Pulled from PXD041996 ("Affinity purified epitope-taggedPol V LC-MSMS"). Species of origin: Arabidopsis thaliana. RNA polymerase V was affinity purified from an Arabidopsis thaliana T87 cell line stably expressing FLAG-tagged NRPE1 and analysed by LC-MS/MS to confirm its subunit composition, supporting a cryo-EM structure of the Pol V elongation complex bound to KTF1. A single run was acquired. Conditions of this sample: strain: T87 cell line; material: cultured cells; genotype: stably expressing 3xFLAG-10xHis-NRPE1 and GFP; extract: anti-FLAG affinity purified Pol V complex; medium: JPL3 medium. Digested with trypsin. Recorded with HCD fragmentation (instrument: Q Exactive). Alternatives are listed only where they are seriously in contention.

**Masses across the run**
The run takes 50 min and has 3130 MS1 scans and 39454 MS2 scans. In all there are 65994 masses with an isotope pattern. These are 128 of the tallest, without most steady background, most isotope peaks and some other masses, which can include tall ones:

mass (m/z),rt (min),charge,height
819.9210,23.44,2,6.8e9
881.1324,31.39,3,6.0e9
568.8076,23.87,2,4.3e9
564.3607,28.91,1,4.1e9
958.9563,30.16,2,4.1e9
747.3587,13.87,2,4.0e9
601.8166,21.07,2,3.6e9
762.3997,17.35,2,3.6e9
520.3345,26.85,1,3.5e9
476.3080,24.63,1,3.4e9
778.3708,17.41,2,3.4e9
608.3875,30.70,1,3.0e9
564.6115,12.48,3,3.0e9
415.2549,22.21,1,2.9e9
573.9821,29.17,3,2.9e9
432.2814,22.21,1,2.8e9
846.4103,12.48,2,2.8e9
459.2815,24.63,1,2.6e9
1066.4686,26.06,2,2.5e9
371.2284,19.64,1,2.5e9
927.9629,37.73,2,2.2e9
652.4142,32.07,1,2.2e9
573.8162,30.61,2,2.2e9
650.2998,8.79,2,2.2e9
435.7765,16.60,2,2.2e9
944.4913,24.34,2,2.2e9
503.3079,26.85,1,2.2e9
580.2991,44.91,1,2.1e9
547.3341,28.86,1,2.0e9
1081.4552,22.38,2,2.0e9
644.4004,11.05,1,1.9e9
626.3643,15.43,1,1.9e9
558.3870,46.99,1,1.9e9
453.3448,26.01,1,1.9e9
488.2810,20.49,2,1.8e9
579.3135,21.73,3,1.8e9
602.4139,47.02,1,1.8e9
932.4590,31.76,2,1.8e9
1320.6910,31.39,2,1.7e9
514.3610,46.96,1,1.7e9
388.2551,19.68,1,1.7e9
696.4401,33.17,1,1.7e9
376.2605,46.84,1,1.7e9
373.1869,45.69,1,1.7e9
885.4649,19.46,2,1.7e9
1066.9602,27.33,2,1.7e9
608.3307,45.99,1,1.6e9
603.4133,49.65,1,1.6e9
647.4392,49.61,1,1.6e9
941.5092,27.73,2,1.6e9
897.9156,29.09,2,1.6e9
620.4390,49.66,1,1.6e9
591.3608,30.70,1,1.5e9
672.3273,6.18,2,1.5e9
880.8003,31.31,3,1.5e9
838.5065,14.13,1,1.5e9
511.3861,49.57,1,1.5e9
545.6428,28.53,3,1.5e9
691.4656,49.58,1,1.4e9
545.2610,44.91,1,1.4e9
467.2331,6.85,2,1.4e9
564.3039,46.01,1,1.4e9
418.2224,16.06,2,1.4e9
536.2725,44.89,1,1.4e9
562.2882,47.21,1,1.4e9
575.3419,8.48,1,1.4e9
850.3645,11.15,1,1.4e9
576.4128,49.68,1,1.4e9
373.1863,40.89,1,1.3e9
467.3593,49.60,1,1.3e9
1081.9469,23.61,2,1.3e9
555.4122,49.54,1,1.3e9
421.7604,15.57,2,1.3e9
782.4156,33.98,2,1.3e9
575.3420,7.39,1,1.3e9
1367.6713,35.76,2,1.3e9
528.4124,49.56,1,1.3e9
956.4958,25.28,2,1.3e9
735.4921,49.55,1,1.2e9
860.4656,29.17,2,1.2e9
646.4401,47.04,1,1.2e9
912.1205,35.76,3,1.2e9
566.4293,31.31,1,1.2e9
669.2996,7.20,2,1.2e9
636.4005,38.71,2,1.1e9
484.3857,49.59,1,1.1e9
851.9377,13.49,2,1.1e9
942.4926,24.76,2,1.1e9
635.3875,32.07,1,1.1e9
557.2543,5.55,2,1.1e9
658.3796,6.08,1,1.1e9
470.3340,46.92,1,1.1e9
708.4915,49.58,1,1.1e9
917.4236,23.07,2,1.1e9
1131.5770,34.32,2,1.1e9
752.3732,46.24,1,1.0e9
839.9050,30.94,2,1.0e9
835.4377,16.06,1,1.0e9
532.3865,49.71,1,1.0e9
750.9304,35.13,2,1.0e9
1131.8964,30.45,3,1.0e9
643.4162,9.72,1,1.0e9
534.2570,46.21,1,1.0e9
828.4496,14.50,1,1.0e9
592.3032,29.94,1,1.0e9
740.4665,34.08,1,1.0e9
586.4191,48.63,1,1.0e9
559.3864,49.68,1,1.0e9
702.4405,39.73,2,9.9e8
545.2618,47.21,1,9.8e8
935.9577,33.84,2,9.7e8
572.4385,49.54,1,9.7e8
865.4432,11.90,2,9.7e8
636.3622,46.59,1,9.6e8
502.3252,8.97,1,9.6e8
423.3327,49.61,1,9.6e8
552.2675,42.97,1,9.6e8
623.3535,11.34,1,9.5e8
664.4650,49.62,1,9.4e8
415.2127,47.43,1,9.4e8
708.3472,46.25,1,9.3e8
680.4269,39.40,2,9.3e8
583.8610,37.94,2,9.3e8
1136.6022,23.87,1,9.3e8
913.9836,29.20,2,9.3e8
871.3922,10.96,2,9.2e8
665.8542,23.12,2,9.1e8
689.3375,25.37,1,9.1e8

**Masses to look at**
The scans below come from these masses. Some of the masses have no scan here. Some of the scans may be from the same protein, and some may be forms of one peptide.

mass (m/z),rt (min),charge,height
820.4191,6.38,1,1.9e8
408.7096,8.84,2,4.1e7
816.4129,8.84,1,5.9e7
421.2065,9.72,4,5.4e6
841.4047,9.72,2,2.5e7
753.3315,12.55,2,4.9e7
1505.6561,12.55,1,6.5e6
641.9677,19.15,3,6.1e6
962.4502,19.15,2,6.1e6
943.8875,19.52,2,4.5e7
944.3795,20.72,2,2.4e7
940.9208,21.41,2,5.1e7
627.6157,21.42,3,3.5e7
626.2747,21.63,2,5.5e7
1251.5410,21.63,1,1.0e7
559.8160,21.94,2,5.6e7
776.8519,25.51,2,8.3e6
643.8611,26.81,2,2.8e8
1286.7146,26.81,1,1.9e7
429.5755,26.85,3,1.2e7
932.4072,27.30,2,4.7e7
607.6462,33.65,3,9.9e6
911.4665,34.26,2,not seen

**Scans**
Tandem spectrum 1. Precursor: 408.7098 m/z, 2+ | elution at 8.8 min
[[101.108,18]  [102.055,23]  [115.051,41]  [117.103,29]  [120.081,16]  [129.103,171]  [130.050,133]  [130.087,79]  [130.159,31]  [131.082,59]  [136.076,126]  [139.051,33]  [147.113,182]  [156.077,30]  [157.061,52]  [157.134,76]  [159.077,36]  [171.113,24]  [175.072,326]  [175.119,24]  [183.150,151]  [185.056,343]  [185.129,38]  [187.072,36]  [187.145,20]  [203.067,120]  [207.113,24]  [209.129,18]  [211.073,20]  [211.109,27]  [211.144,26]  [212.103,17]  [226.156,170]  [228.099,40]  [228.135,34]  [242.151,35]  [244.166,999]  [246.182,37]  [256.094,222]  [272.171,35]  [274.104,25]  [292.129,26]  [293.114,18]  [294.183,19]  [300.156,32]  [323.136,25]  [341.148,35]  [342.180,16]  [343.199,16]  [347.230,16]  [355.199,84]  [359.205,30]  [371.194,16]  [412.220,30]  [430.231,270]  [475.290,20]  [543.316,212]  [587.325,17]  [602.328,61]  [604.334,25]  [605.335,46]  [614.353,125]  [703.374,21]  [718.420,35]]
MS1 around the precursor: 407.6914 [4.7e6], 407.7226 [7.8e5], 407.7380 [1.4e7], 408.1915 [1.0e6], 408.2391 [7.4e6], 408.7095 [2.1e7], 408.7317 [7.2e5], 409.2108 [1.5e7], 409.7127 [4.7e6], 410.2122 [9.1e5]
Fragment ions: 101.108 -> imm K | 102.055 -> imm E | 129.103 -> y1-H2O+ | 130.087 -> y1-NH3+ | 131.082 -> int. SA-CO | 147.113 -> y1+ | 157.134 -> int. AL-CO | 159.077 -> int. SA | 171.113 -> int. LG | 175.072 -> a2+ | 185.056 -> b2-H2O+ | 185.129 -> int. AL | 187.072 -> int. GE | 203.067 -> b2+ | 226.156 -> y2-H2O+ | 242.151 -> int. ALG | 244.166 -> y2+ | 256.094 -> b3-H2O+ | 274.104 -> b3+ | 300.156 -> int. LGE | 355.199 -> y3-H2O+ | 371.194 -> int. ALGE | 412.220 -> y4-H2O+ | 430.231 -> y4+ | 543.316 -> y5+ | 614.353 -> y6+
Candidates, best first:
* DSALGEPK, probability 0.99

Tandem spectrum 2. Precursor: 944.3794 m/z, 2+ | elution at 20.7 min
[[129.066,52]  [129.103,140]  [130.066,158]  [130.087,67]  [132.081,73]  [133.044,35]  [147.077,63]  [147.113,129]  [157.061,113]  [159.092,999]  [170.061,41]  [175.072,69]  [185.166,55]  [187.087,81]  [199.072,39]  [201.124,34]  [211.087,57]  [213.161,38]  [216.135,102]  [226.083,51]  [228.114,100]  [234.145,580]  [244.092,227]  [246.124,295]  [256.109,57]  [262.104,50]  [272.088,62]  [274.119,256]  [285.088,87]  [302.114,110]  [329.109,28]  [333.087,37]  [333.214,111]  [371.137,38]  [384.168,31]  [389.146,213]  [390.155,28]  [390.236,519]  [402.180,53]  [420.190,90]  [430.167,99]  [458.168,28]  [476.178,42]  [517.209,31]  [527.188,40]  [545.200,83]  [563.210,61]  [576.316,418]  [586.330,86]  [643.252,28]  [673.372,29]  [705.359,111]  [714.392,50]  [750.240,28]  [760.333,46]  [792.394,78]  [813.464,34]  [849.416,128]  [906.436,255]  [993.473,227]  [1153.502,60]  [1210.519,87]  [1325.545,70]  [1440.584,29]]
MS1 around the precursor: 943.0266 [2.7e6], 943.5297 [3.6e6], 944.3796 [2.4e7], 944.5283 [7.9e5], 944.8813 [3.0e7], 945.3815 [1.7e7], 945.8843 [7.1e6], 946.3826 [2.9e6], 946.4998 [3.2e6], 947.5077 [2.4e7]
Fragment ions: 129.103 -> y1-H2O+ | 130.087 -> y1-NH3+ | 133.044 -> imm C(cam) | 147.077 -> a2+ | 147.113 -> y1+ | 157.061 -> b2-H2O+ | 159.092 -> imm W | 175.072 -> b2+ | 216.135 -> y2-H2O+ | 234.145 -> y2+ | 244.092 -> b3-H2O+ | 246.124 -> int. SW-CO | 256.109 -> int. SW-H2O | 262.104 -> b3+ | 274.119 -> int. SW | 302.114 -> int. WD | 333.087 -> int. N[Deamidated]GC[Carbamidomethyl] | 333.214 -> y3+ | 371.137 -> int. SWD-H2O | 389.146 -> int. SWD | 390.236 -> y4+ | 476.178 -> int. SSWD | 545.200 -> b5-H2O+ | 563.210 -> b5+ | 576.316 -> y5+ | 705.359 -> y6+ | 792.394 -> y7+ | 849.416 -> y8+ | 906.436 -> y9+ | 993.473 -> y10+ | 1153.502 -> y11+ | 1210.519 -> y12+ | 1325.545 -> y13+ | 1440.584 -> y14+
Candidates, best first:
* SSSWDN[Deamidated]GC[Carbamidomethyl]SGGSEWGVSK, probability 0.99

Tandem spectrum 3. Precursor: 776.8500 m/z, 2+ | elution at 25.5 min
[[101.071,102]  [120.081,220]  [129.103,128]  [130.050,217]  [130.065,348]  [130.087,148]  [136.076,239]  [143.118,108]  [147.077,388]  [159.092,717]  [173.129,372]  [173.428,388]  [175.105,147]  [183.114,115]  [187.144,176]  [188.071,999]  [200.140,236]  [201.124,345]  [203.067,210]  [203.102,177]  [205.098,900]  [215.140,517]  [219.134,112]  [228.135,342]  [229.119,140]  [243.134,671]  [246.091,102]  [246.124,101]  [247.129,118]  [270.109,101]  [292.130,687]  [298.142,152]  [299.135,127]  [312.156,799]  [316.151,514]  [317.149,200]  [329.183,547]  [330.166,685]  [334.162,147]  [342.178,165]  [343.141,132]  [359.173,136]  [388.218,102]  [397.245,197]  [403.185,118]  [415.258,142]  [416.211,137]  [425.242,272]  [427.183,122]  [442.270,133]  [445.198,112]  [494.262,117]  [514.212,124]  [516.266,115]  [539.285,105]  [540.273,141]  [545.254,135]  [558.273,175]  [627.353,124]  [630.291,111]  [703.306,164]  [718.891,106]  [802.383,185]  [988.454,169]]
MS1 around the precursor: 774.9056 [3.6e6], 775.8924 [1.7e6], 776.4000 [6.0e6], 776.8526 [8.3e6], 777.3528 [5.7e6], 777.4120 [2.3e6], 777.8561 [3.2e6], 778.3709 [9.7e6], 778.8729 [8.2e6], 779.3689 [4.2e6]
Fragment ions: 159.092 -> imm W | 175.105 -> a2+ | 203.102 -> b2+ | 205.098 -> y1+ | 292.130 -> y2+ | 299.135 -> b3-H2O+ | 317.149 -> b3+ | 388.218 -> a4+ | 416.211 -> b4+ | 545.254 -> b5+ | 802.383 -> b7+ | 988.454 -> b9+
Candidates, best first:
* TTNVEKEDAWSSW, probability 0.99

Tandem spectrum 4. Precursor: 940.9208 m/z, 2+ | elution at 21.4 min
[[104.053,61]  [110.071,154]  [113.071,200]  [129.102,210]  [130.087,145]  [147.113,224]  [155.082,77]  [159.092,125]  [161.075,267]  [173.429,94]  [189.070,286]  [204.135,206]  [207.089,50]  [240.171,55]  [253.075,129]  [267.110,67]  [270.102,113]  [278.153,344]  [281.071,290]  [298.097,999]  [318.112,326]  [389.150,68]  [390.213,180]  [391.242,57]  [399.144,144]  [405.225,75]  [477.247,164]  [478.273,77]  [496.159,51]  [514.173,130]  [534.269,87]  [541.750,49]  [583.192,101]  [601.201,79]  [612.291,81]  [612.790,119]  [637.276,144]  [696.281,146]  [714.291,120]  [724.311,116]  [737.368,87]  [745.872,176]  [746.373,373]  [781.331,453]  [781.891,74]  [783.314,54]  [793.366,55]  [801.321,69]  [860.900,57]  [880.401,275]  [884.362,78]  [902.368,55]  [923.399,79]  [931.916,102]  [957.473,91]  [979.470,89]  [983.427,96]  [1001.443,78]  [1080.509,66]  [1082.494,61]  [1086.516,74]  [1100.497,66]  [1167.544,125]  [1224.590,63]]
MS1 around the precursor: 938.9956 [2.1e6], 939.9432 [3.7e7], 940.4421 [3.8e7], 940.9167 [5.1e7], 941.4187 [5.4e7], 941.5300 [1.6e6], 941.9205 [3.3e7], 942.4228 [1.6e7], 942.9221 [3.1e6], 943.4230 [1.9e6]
Fragment ions: 110.071 -> imm H | 129.102 -> y1-H2O+ | 130.087 -> y1-NH3+ | 147.113 -> y1+ | 159.092 -> imm W | 204.135 -> y2+ | 270.102 -> a2+ | 298.097 -> b2+ | 390.213 -> y3+ | 399.144 -> b3+ | 477.247 -> y4+ | 496.159 -> b4-H2O+ | 514.173 -> b4+ | 541.750 -> b10-H2O++ | 583.192 -> b5-H2O+ | 601.201 -> b5+ | 637.276 -> y5+ | 696.281 -> b6-H2O+ | 714.291 -> b6+ | 724.311 -> y6+ | 781.331 -> y7+ | 783.314 -> b7-H2O+ | 801.321 -> b7+ | 860.900 -> y16++ | 880.401 -> y8+ | 884.362 -> b8-H2O+ | 902.368 -> b8+ | 931.916 -> parent-H2O++ | 979.470 -> y9+ | 983.427 -> b9-H2O+ | 1001.443 -> b9+ | 1080.509 -> y10+ | 1082.494 -> b10-H2O+ | 1100.497 -> b10+ | 1167.544 -> y11+
Candidates, best first:
* C[Carbamidomethyl]HTDSLSTVVGSC[Carbamidomethyl]SWGK, probability 0.99

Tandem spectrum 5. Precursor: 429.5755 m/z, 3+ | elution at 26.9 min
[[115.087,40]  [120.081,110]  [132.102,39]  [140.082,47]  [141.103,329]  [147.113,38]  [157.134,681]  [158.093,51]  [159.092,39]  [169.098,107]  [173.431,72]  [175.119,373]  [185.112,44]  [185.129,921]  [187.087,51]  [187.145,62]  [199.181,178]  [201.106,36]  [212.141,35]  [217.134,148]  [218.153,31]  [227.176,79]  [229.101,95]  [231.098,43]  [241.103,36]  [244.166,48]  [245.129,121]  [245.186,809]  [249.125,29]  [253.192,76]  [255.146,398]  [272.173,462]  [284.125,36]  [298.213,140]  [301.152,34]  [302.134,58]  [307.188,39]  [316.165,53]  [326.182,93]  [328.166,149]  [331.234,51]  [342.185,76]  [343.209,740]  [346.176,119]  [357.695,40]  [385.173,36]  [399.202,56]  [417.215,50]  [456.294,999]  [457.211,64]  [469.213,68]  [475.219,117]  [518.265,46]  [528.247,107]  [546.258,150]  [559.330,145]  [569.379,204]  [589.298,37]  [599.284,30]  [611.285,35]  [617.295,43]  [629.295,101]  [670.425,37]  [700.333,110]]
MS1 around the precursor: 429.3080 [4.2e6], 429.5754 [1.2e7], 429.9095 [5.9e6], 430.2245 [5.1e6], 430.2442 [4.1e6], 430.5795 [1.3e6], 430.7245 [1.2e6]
Fragment ions: 120.081 -> imm F | 141.103 -> a2+ | 157.134 -> int. IA-CO | 158.093 -> y1-NH3+ | 169.098 -> b2+ | 175.119 -> y1+ | 185.129 -> int. IA | 199.181 -> int. LI-CO | 217.134 -> int. PF-CO | 227.176 -> int. LI | 231.098 -> int. TE | 245.129 -> int. PF | 249.125 -> int. FT | 255.146 -> y2-NH3+ | 272.173 -> y2+ | 284.125 -> int. TEA-H2O | 298.213 -> int. LIA | 302.134 -> int. TEA | 316.165 -> b3+ | 326.182 -> y3-NH3+ | 328.166 -> int. PFT-H2O | 343.209 -> y3+ | 346.176 -> int. PFT | 399.202 -> b4-H2O+ | 417.215 -> b4+ | 456.294 -> y4+ | 475.219 -> int. PFTE | 518.265 -> a5+ | 528.247 -> b5-H2O+ | 546.258 -> b5+ | 569.379 -> y5+ | 589.298 -> a6+ | 599.284 -> b6-H2O+ | 617.295 -> b6+ | 670.425 -> y6+ | 700.333 -> b7-H2O+
Candidates, best first:
* APFTEATLIAPR, probability 0.99

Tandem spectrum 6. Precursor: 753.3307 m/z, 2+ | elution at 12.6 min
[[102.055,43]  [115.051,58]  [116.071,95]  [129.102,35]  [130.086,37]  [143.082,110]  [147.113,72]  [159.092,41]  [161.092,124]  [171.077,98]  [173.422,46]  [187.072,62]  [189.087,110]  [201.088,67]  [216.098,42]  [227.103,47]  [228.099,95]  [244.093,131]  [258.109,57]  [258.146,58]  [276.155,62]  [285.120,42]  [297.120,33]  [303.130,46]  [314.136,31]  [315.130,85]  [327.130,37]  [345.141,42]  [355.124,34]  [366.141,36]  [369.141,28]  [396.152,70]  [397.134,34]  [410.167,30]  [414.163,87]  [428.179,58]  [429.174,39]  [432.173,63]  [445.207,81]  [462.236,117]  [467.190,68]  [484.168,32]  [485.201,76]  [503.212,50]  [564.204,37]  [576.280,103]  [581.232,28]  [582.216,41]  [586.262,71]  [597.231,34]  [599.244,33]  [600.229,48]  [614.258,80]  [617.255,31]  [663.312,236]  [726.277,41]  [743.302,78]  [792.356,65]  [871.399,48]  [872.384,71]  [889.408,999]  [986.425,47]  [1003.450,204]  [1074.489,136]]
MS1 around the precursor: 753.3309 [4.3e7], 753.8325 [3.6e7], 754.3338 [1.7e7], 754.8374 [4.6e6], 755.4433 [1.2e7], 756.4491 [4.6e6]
Fragment ions: 102.055 -> imm E | 115.051 -> int. GG | 129.102 -> y1-H2O+ | 130.086 -> y1-NH3+ | 147.113 -> y1+ | 159.092 -> imm W | 161.092 -> a2+ | 171.077 -> b2-H2O+ | 187.072 -> int. GE | 189.087 -> b2+ | 201.088 -> int. EA | 216.098 -> int. TGG | 227.103 -> int. PE | 228.099 -> b3-H2O+ | 244.093 -> int. GGE | 258.109 -> int. GEA | 258.146 -> y2-H2O+ | 276.155 -> y2+ | 285.120 -> b4-H2O+ | 297.120 -> int. EAN-H2O | 303.130 -> b4+ | 314.136 -> int. PES | 315.130 -> int. EAN | 345.141 -> int. TGGE | 414.163 -> b5-H2O+ | 428.179 -> int. NPES | 432.173 -> b5+ | 445.207 -> y7++ | 462.236 -> y3+ | 485.201 -> b6-H2O+ | 503.212 -> b6+ | 576.280 -> y4+ | 599.244 -> b7-H2O+ | 600.229 -> b7-NH3+ | 614.258 -> int. PESNW | 617.255 -> b7+ | 663.312 -> y5+ | 743.302 -> int. PESNWE | 792.356 -> y6+ | 871.399 -> y7-H2O+ | 872.384 -> y7-NH3+ | 889.408 -> y7+ | 986.425 -> y8-NH3+ | 1003.450 -> y8+ | 1074.489 -> y9+
Candidates, best first:
* STGGEANPESNWEK, probability 0.99

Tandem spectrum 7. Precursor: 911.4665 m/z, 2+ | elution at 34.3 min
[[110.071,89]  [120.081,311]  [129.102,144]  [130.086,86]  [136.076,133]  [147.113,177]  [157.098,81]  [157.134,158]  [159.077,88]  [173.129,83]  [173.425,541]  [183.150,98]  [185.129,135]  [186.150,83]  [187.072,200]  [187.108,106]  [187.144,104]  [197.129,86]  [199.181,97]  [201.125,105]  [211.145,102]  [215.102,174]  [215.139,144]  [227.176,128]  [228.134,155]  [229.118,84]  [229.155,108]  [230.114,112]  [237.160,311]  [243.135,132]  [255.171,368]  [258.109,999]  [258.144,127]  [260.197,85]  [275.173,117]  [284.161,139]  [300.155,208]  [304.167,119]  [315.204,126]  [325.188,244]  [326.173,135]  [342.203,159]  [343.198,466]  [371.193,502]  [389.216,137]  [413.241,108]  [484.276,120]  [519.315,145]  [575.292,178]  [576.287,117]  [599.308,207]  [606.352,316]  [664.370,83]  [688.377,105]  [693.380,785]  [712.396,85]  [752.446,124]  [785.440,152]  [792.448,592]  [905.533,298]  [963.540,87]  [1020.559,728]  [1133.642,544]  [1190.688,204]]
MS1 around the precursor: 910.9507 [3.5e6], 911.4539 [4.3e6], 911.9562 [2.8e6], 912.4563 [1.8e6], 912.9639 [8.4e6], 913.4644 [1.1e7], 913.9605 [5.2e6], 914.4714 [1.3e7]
Fragment ions: 120.081 -> imm F | 129.102 -> y1-H2O+ | 130.086 -> y1-NH3+ | 147.113 -> y1+ | 187.108 -> a2+ | 215.102 -> b2+ | 258.144 -> y2-NH3+ | 275.173 -> y2+ | 343.198 -> a4+ | 371.193 -> b4+ | 389.216 -> y3+ | 575.292 -> y4+ | 688.377 -> y5+
Candidates, best first:
* VDVGTGSQFELLWNQK selected as M+1, probability 0.90

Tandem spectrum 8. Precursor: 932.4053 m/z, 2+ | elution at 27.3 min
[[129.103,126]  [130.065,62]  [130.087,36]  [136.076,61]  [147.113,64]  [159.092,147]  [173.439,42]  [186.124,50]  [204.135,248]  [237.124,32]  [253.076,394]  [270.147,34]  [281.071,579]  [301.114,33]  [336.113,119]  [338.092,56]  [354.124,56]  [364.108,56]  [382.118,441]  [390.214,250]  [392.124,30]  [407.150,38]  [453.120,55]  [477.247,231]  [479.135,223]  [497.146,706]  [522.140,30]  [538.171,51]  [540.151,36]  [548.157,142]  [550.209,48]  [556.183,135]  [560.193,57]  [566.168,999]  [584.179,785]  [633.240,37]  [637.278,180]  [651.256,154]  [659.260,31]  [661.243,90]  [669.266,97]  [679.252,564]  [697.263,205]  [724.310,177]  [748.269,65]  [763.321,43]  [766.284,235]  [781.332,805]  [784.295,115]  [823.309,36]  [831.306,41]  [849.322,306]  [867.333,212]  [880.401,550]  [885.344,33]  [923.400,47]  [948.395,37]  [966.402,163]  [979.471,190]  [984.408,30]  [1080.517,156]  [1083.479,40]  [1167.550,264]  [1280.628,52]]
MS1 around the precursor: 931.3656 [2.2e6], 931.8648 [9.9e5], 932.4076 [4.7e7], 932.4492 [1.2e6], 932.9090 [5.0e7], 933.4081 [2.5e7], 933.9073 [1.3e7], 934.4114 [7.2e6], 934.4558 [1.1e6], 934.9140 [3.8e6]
Compared with scan 4, the neutral mass is about 17.03 Da lighter. Recurring here: scan 4's y4+, y5+, y6+, y7+, y8+, y9+, y10+ and y11+. Moved by the same mass: that scan's b2+ to 281.071, b3+ to 382.118, b4+ to 497.146, b5+ to 584.179, b6+ to 697.263.
Fragment ions: 129.103 -> y1-H2O+ | 130.087 -> y1-NH3+ | 147.113 -> y1+ | 159.092 -> imm W | 186.124 -> y2-H2O+ | 204.135 -> y2+ | 253.076 -> a2+ | 281.071 -> b2+ | 354.124 -> a3+ | 364.108 -> b3-H2O+ | 382.118 -> b3+ | 390.214 -> y3+ | 392.124 -> int. GSC[Carbamidomethyl]S | 477.247 -> y4+ | 479.135 -> b4-H2O+ | 497.146 -> b4+ | 556.183 -> a5+ | 566.168 -> b5-H2O+ | 584.179 -> b5+ | 637.278 -> y5+ | 669.266 -> a6+ | 679.252 -> b6-H2O+ | 697.263 -> b6+ | 724.310 -> y6+ | 763.321 -> y7-H2O+ | 766.284 -> b7-H2O+ | 781.332 -> y7+ | 784.295 -> b7+ | 867.333 -> b8-H2O+ | 880.401 -> y8+ | 885.344 -> b8+ | 923.400 -> parent-H2O++ | 966.402 -> b9-H2O+ | 979.471 -> y9+ | 984.408 -> b9+ | 1080.517 -> y10+ | 1083.479 -> b10+ | 1167.550 -> y11+ | 1280.628 -> y12+
Candidates, best first:
* C[Pyro-carbamidomethyl]HTDSLSTVVGSC[Carbamidomethyl]SWGK, probability 0.75

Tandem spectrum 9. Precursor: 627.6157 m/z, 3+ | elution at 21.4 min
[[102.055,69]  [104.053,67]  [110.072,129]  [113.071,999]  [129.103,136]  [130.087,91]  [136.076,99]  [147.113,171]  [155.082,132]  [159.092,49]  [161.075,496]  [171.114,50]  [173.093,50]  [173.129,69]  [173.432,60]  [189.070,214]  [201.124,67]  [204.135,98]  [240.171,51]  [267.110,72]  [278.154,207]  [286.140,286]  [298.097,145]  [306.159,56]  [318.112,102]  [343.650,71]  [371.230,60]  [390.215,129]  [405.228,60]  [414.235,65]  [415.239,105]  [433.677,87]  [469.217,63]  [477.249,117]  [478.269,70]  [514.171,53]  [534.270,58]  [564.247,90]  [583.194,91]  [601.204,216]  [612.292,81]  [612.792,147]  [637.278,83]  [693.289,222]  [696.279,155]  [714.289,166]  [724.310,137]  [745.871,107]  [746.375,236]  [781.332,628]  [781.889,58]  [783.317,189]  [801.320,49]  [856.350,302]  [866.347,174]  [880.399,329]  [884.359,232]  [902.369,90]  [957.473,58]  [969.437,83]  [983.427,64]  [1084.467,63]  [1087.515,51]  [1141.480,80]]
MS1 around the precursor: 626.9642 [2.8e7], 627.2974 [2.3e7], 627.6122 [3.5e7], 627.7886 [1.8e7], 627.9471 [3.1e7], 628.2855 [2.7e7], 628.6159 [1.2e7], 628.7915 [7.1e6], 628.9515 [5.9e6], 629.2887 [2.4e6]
Same neutral mass as scan 4, at another charge and at about the same time. The peaks in common include that scan's y1+, y2+, y3+, y4+, y5+, y6+, y7+ and y8+.
Fragment ions: 110.072 -> imm H | 129.103 -> y1-H2O+ | 130.087 -> y1-NH3+ | 147.113 -> y1+ | 159.092 -> imm W | 204.135 -> y2+ | 298.097 -> b2+ | 390.215 -> y3+ | 477.249 -> y4+ | 514.171 -> b4+ | 583.194 -> b5-H2O+ | 601.204 -> b5+ | 637.278 -> y5+ | 696.279 -> b6-H2O+ | 714.289 -> b6+ | 724.310 -> y6+ | 781.332 -> y7+ | 783.317 -> b7-H2O+ | 801.320 -> b7+ | 880.399 -> y8+ | 884.359 -> b8-H2O+ | 902.369 -> b8+ | 983.427 -> b9-H2O+
Candidates, best first:
* C[Carbamidomethyl]HTDSLSTVVGSC[Carbamidomethyl]SWGK, probability 0.99

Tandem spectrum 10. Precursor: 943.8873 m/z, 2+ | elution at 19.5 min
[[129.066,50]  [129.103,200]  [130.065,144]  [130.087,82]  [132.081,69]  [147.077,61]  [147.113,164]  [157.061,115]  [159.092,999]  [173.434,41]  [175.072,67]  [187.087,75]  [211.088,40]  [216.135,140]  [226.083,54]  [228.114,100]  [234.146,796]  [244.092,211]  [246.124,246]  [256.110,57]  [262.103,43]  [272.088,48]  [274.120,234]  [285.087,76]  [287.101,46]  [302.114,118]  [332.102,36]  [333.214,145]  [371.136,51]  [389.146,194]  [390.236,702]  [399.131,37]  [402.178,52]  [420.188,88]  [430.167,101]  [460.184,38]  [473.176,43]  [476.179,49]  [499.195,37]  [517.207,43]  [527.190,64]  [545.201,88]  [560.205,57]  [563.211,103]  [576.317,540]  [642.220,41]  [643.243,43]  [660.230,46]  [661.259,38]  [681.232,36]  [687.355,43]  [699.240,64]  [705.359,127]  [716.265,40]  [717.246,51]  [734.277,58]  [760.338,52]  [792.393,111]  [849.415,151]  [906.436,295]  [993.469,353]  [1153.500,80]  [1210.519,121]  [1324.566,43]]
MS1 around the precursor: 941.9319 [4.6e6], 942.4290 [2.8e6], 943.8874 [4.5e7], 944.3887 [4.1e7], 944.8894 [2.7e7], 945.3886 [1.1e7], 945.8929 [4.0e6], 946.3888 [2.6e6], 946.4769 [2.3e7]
Relative to scan 2, this peptide measures about 0.98 Da lighter. Shared peaks include that scan's y5+, y6+, y7+, y8+, y9+, y10+, y11+ and y12+. Moved by the same mass: that scan's y13+ to 1324.566.
Fragment ions: 129.103 -> y1-H2O+ | 130.087 -> y1-NH3+ | 147.077 -> a2+ | 147.113 -> y1+ | 157.061 -> b2-H2O+ | 159.092 -> imm W | 175.072 -> b2+ | 216.135 -> y2-H2O+ | 234.146 -> y2+ | 244.092 -> b3-H2O+ | 246.124 -> int. SW-CO | 256.110 -> int. SW-H2O | 262.103 -> b3+ | 274.120 -> int. SW | 287.101 -> int. DNG | 302.114 -> int. WD | 332.102 -> int. NGC[Carbamidomethyl] | 333.214 -> y3+ | 371.136 -> int. SWD-H2O | 389.146 -> int. SWD | 390.236 -> y4+ | 460.184 -> int. GSEW | 473.176 -> int. WDNG | 476.179 -> int. SSWD | 545.201 -> b5-H2O+ | 563.211 -> b5+ | 576.317 -> y5+ | 660.230 -> b6-NH3+ | 687.355 -> y6-H2O+ | 705.359 -> y6+ | 716.265 -> b7-H2O+ | 717.246 -> b7-NH3+ | 734.277 -> b7+ | 792.393 -> y7+ | 849.415 -> y8+ | 906.436 -> y9+ | 993.469 -> y10+ | 1153.500 -> y11+ | 1210.519 -> y12+ | 1324.566 -> y13+
Candidates, best first:
* SSSWDNGC[Carbamidomethyl]SGGSEWGVSK, probability 0.99

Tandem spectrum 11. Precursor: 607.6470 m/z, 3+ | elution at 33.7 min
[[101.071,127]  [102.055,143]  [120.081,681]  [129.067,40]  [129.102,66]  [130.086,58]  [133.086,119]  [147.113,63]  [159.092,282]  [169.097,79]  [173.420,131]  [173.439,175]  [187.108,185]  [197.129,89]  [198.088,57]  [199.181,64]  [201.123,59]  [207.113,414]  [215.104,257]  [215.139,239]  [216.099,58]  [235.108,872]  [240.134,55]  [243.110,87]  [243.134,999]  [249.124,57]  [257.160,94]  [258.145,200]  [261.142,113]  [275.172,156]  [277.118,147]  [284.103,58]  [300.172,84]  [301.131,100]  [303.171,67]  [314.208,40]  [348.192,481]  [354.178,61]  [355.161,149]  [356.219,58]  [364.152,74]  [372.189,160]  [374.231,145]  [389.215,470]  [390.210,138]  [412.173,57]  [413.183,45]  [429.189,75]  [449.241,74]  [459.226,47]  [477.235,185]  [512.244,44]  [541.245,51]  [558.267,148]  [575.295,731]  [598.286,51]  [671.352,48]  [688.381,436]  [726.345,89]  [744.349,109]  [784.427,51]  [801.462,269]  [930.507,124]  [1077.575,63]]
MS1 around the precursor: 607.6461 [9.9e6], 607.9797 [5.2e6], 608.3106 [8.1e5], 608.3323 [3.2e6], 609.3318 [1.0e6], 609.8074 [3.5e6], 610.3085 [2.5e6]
Fragment ions: 101.071 -> imm Q | 102.055 -> imm E | 120.081 -> imm F | 129.102 -> y1-H2O+ | 130.086 -> y1-NH3+ | 147.113 -> y1+ | 159.092 -> imm W | 187.108 -> a2+ | 198.088 -> int. SQ-H2O | 215.104 -> b2+ | 215.139 -> int. EL-CO | 216.099 -> int. SQ | 243.110 -> int. NQ | 243.134 -> int. EL | 249.124 -> int. FE-CO | 257.160 -> y2-H2O+ | 258.145 -> y2-NH3+ | 275.172 -> y2+ | 277.118 -> int. FE | 300.172 -> int. LW | 301.131 -> int. WN | 356.219 -> int. ELL | 372.189 -> y3-NH3+ | 389.215 -> y3+ | 429.189 -> int. WNQ | 558.267 -> y4-NH3+ | 575.295 -> y4+ | 598.286 -> b7-H2O+ | 671.352 -> y5-NH3+ | 688.381 -> y5+ | 726.345 -> b8-H2O+ | 744.349 -> b8+ | 801.462 -> y6+ | 930.507 -> y7+ | 1077.575 -> y8+
Candidates, best first:
* VDVGTGSQFELLWNQK, probability 0.99

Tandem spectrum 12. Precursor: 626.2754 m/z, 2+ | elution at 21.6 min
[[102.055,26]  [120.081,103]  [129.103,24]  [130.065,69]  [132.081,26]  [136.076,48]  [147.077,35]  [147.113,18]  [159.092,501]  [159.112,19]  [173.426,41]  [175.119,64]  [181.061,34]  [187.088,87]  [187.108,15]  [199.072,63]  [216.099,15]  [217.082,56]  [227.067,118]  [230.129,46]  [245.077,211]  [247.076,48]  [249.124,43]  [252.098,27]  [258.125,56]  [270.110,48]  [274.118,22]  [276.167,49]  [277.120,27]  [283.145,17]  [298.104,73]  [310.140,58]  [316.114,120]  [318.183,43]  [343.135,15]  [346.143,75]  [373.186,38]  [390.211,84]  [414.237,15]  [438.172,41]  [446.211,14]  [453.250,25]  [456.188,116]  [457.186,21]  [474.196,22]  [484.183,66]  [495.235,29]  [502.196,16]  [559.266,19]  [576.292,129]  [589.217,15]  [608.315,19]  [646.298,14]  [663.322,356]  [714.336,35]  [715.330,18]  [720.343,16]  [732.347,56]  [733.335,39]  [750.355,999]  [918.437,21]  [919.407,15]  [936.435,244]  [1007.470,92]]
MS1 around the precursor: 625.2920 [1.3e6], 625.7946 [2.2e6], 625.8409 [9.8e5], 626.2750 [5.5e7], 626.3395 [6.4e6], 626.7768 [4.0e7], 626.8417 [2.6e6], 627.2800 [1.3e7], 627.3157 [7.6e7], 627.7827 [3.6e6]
Fragment ions: 102.055 -> a1+ | 159.092 -> imm W | 175.119 -> y1+ | 216.099 -> int. NT | 217.082 -> a2+ | 227.067 -> b2-H2O+ | 230.129 -> int. AW-CO | 245.077 -> b2+ | 258.125 -> int. AW | 274.118 -> int. WS | 276.167 -> y2+ | 298.104 -> b3-H2O+ | 316.114 -> b3+ | 373.186 -> y3-NH3+ | 390.211 -> y3+ | 484.183 -> b4-H2O+ | 495.235 -> y8-H2O++ | 502.196 -> b4+ | 559.266 -> y4-NH3+ | 576.292 -> y4+ | 646.298 -> y5-NH3+ | 663.322 -> y5+ | 732.347 -> y6-H2O+ | 733.335 -> y6-NH3+ | 750.355 -> y6+ | 919.407 -> y7-NH3+ | 936.435 -> y7+ | 1007.470 -> y8+
Candidates, best first:
* EDAWSSWNTR, probability 0.99

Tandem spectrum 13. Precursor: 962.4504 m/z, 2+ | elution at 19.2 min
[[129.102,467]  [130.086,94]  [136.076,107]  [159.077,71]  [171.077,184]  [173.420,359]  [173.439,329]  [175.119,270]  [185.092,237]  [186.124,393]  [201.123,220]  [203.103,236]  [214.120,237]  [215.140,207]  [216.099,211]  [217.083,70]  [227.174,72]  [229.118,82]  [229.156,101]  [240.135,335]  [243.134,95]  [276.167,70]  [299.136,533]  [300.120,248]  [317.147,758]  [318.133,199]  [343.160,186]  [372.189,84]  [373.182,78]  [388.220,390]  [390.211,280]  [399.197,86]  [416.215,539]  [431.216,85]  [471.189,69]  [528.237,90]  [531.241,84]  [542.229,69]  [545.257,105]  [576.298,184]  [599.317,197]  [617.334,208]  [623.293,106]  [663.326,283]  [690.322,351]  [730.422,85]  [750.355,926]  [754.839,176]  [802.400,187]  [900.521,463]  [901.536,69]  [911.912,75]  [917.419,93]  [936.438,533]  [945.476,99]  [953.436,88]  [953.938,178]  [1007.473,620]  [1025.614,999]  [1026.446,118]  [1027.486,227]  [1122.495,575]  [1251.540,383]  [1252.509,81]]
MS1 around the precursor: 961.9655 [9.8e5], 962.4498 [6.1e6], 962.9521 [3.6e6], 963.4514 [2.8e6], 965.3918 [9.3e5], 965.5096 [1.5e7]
Compared with scan 3, the neutral mass is about 371.20 Da heavier. Shared peaks include that scan's b2+, b3+, b4+, b5+ and b7+. Moved by the same mass: that scan's y1+ to 576.298 (y4+ here), y2+ to 663.326 (y5+ here).
Fragment ions: 175.119 -> y1+ | 185.092 -> b2-H2O+ | 186.124 -> int. NV-CO | 201.123 -> int. VE-CO | 203.103 -> b2+ | 214.120 -> int. NV | 216.099 -> int. TN | 229.118 -> int. VE | 276.167 -> y2+ | 299.136 -> b3-H2O+ | 300.120 -> b3-NH3+ | 317.147 -> b3+ | 343.160 -> int. NVE | 373.182 -> y3-NH3+ | 388.220 -> a4+ | 390.211 -> y3+ | 416.215 -> b4+ | 528.237 -> b5-NH3+ | 545.257 -> b5+ | 576.298 -> y4+ | 663.326 -> y5+ | 690.322 -> y11++ | 750.355 -> y6+ | 754.839 -> y12++ | 802.400 -> b7+ | 911.912 -> y15++ | 917.419 -> b8+ | 936.438 -> y7+ | 953.436 -> parent-H2O++ | 953.938 -> parent-NH3++ | 1007.473 -> y8+ | 1122.495 -> y9+ | 1251.540 -> y10+
Candidates, best first:
* TTNVEKEDAWSSWNTR, probability 0.99

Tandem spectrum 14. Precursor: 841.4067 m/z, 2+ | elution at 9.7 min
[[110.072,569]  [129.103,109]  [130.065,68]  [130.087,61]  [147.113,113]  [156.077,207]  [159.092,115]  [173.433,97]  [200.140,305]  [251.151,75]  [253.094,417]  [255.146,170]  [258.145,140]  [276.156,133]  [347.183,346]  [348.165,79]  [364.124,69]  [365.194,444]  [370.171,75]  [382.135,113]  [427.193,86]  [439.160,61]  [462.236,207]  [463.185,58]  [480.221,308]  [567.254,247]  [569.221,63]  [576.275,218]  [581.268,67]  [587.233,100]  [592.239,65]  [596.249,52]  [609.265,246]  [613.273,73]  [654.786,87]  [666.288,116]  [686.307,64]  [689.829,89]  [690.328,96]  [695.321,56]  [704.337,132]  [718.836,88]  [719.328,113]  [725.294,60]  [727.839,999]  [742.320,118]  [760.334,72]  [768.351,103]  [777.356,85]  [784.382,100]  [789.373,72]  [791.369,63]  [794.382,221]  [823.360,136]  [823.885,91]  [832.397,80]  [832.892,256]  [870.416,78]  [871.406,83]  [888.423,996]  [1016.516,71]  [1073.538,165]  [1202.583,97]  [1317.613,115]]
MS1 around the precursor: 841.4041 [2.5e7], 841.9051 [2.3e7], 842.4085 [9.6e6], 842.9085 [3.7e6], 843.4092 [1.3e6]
Fragment ions: 110.072 -> imm H | 129.103 -> y1-H2O+ | 130.087 -> y1-NH3+ | 147.113 -> y1+ | 159.092 -> imm W | 200.140 -> a2+ | 251.151 -> int. LH | 253.094 -> int. HD | 258.145 -> y2-H2O+ | 276.156 -> y2+ | 347.183 -> b3-H2O+ | 348.165 -> b3-NH3+ | 364.124 -> int. HDE-H2O | 365.194 -> b3+ | 382.135 -> int. HDE | 427.193 -> int. PSGAN | 439.160 -> int. HDEG | 462.236 -> y3+ | 480.221 -> b4+ | 576.275 -> y4+ | 581.268 -> a5+ | 592.239 -> b5-NH3+ | 609.265 -> b5+ | 613.273 -> int. PSGANW | 666.288 -> b6+ | 695.321 -> b13-NH3++ | 704.337 -> y6+ | 718.836 -> y13-H2O++ | 719.328 -> y13-NH3++ | 727.839 -> y13++ | 768.351 -> b14++ | 777.356 -> b7-NH3+ | 784.382 -> y14++ | 791.369 -> y7+ | 794.382 -> b7+ | 832.397 -> parent-H2O++ | 832.892 -> parent-NH3++ | 870.416 -> y8-H2O+ | 888.423 -> y8+ | 1016.516 -> y9+ | 1073.538 -> y10+ | 1202.583 -> y11+ | 1317.613 -> y12+
Candidates, best first:
* NLHDEGKPSGANWEK, probability 0.99

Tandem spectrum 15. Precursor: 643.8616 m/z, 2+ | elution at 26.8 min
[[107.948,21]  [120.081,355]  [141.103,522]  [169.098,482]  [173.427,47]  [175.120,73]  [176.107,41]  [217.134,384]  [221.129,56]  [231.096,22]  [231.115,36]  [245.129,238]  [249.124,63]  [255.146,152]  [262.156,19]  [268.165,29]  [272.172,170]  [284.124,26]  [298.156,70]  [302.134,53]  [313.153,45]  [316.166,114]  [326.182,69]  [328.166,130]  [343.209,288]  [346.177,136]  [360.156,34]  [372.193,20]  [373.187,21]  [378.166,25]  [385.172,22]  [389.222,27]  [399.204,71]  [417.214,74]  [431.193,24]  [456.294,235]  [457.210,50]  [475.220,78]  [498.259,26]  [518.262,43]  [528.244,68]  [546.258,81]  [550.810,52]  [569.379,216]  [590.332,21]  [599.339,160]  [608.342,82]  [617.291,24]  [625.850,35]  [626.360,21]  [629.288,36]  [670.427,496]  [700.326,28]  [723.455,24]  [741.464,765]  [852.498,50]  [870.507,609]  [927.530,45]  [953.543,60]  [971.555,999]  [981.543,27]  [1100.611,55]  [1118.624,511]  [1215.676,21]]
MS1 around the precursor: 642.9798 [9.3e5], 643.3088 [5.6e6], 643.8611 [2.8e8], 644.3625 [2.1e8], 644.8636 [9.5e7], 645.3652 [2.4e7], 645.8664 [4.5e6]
The same neutral mass as scan 5, in a different charge state and at about the same time. Shared peaks include scan 5's b5+, b6+, y1+, y2+, y3+, y4+, y5+ and y6+.
Fragment ions: 120.081 -> imm F | 141.103 -> a2+ | 169.098 -> b2+ | 175.120 -> y1+ | 217.134 -> int. PF-CO | 221.129 -> int. FT-CO | 231.096 -> int. TE | 231.115 -> int. FT-H2O | 245.129 -> int. PF | 249.124 -> int. FT | 255.146 -> y2-NH3+ | 272.172 -> y2+ | 284.124 -> int. TEA-H2O | 298.156 -> b3-H2O+ | 302.134 -> int. TEA | 316.166 -> b3+ | 326.182 -> y3-NH3+ | 328.166 -> int. PFT-H2O | 343.209 -> y3+ | 346.177 -> int. PFT | 360.156 -> int. FTE-H2O | 378.166 -> int. FTE | 389.222 -> a4+ | 399.204 -> b4-H2O+ | 417.214 -> b4+ | 456.294 -> y4+ | 475.220 -> int. PFTE | 518.262 -> a5+ | 528.244 -> b5-H2O+ | 546.258 -> b5+ | 550.810 -> y10-H2O++ | 569.379 -> y5+ | 599.339 -> y11-H2O++ | 608.342 -> y11++ | 617.291 -> b6+ | 670.427 -> y6+ | 700.326 -> b7-H2O+ | 723.455 -> y7-H2O+ | 741.464 -> y7+ | 852.498 -> y8-H2O+ | 870.507 -> y8+ | 953.543 -> y9-H2O+ | 971.555 -> y9+ | 1100.611 -> y10-H2O+ | 1118.624 -> y10+ | 1215.676 -> y11+
Candidates, best first:
* APFTEATLIAPR, probability 0.99

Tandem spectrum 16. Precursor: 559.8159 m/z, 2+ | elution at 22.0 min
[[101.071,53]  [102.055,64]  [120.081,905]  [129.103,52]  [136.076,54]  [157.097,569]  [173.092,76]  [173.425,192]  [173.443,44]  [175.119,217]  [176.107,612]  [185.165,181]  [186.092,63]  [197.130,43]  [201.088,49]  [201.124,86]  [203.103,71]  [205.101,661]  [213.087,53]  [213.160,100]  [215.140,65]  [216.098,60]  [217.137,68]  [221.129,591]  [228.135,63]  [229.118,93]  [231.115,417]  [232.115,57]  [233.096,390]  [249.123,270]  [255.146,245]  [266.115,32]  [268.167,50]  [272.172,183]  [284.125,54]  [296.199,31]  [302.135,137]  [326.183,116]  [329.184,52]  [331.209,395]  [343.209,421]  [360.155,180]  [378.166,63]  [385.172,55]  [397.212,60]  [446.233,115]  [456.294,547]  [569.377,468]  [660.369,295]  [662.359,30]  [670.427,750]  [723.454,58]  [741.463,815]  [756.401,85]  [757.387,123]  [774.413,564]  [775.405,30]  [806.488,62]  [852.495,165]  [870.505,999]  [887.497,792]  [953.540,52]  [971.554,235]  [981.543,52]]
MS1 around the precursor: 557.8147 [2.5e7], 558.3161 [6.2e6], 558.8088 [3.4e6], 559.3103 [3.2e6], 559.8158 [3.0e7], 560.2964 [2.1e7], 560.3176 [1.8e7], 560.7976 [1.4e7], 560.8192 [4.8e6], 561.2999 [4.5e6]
Compared with scan 5, this peptide measures about 168.09 Da lighter. Recurring here: scan 5's y1+, y2+, y3+, y4+, y5+ and y6+. Shifted by that mass: scan 5's b4+ to 249.123 (b2+ here), b5+ to 378.166 (b3+ here).
Fragment ions: 102.055 -> imm E | 120.081 -> imm F | 173.092 -> int. AT | 175.119 -> y1+ | 197.130 -> int. TL-H2O | 201.088 -> int. EA | 215.140 -> int. TL | 221.129 -> a2+ | 231.115 -> b2-H2O+ | 249.123 -> b2+ | 255.146 -> y2-NH3+ | 272.172 -> y2+ | 284.125 -> int. TEA-H2O | 302.135 -> int. TEA | 326.183 -> y3-NH3+ | 343.209 -> y3+ | 360.155 -> b3-H2O+ | 378.166 -> b3+ | 456.294 -> y4+ | 569.377 -> y5+ | 670.427 -> y6+ | 723.454 -> y7-H2O+ | 741.463 -> y7+ | 852.495 -> y8-H2O+ | 870.505 -> y8+ | 953.540 -> y9-H2O+ | 971.554 -> y9+
Candidates, best first:
* FTEATLIAPR, probability 0.99

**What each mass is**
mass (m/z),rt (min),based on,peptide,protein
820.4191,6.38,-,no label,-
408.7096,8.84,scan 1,DSALGEPK,NRPE1
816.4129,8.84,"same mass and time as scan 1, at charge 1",DSALGEPK,NRPE1
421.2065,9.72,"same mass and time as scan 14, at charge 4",NLHDEGKPSGANWEK,NRPE1
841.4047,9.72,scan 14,NLHDEGKPSGANWEK,NRPE1
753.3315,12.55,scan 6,STGGEANPESNWEK,NRPE1
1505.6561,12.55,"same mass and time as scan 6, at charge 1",STGGEANPESNWEK,NRPE1
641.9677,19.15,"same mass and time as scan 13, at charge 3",TTNVEKEDAWSSWNTR,NRPE1
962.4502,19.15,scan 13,TTNVEKEDAWSSWNTR,NRPE1
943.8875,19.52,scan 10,SSSWDNGC[Carbamidomethyl]SGGSEWGVSK,NRPE1
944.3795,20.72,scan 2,SSSWDN[Deamidated]GC[Carbamidomethyl]SGGSEWGVSK,NRPE1
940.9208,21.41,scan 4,C[Carbamidomethyl]HTDSLSTVVGSC[Carbamidomethyl]SWGK,NRPE1
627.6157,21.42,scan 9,C[Carbamidomethyl]HTDSLSTVVGSC[Carbamidomethyl]SWGK,NRPE1
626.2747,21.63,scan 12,EDAWSSWNTR,NRPE1
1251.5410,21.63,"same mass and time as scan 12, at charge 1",EDAWSSWNTR,NRPE1
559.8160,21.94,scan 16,FTEATLIAPR,NRPE1
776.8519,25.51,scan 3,TTNVEKEDAWSSW,NRPE1
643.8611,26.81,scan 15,APFTEATLIAPR,NRPE1
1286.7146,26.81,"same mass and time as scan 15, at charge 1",APFTEATLIAPR,NRPE1
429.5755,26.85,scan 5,APFTEATLIAPR,NRPE1
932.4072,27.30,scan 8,C[Pyro-carbamidomethyl]HTDSLSTVVGSC[Carbamidomethyl]SWGK (uncertain),"NRPE1, if the peptide is right"
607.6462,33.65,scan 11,VDVGTGSQFELLWNQK,NRPE1
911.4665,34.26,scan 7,VDVGTGSQFELLWNQK selected as M+1,NRPE1

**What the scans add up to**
- Scans 1, 2, 3, 4, 5, 6, 7, 9, 10, 11, 12, 13, 14, 15 and 16: 11 peptides of DNA-directed RNA polymerase V subunit 1 (NRPE1, Q5D869). These scans cover residues 1180-1191, 1201-1217, 1219-1234, 1285-1292 and 1301-1363 of its 1976 residues. Scan 8 may belong here too.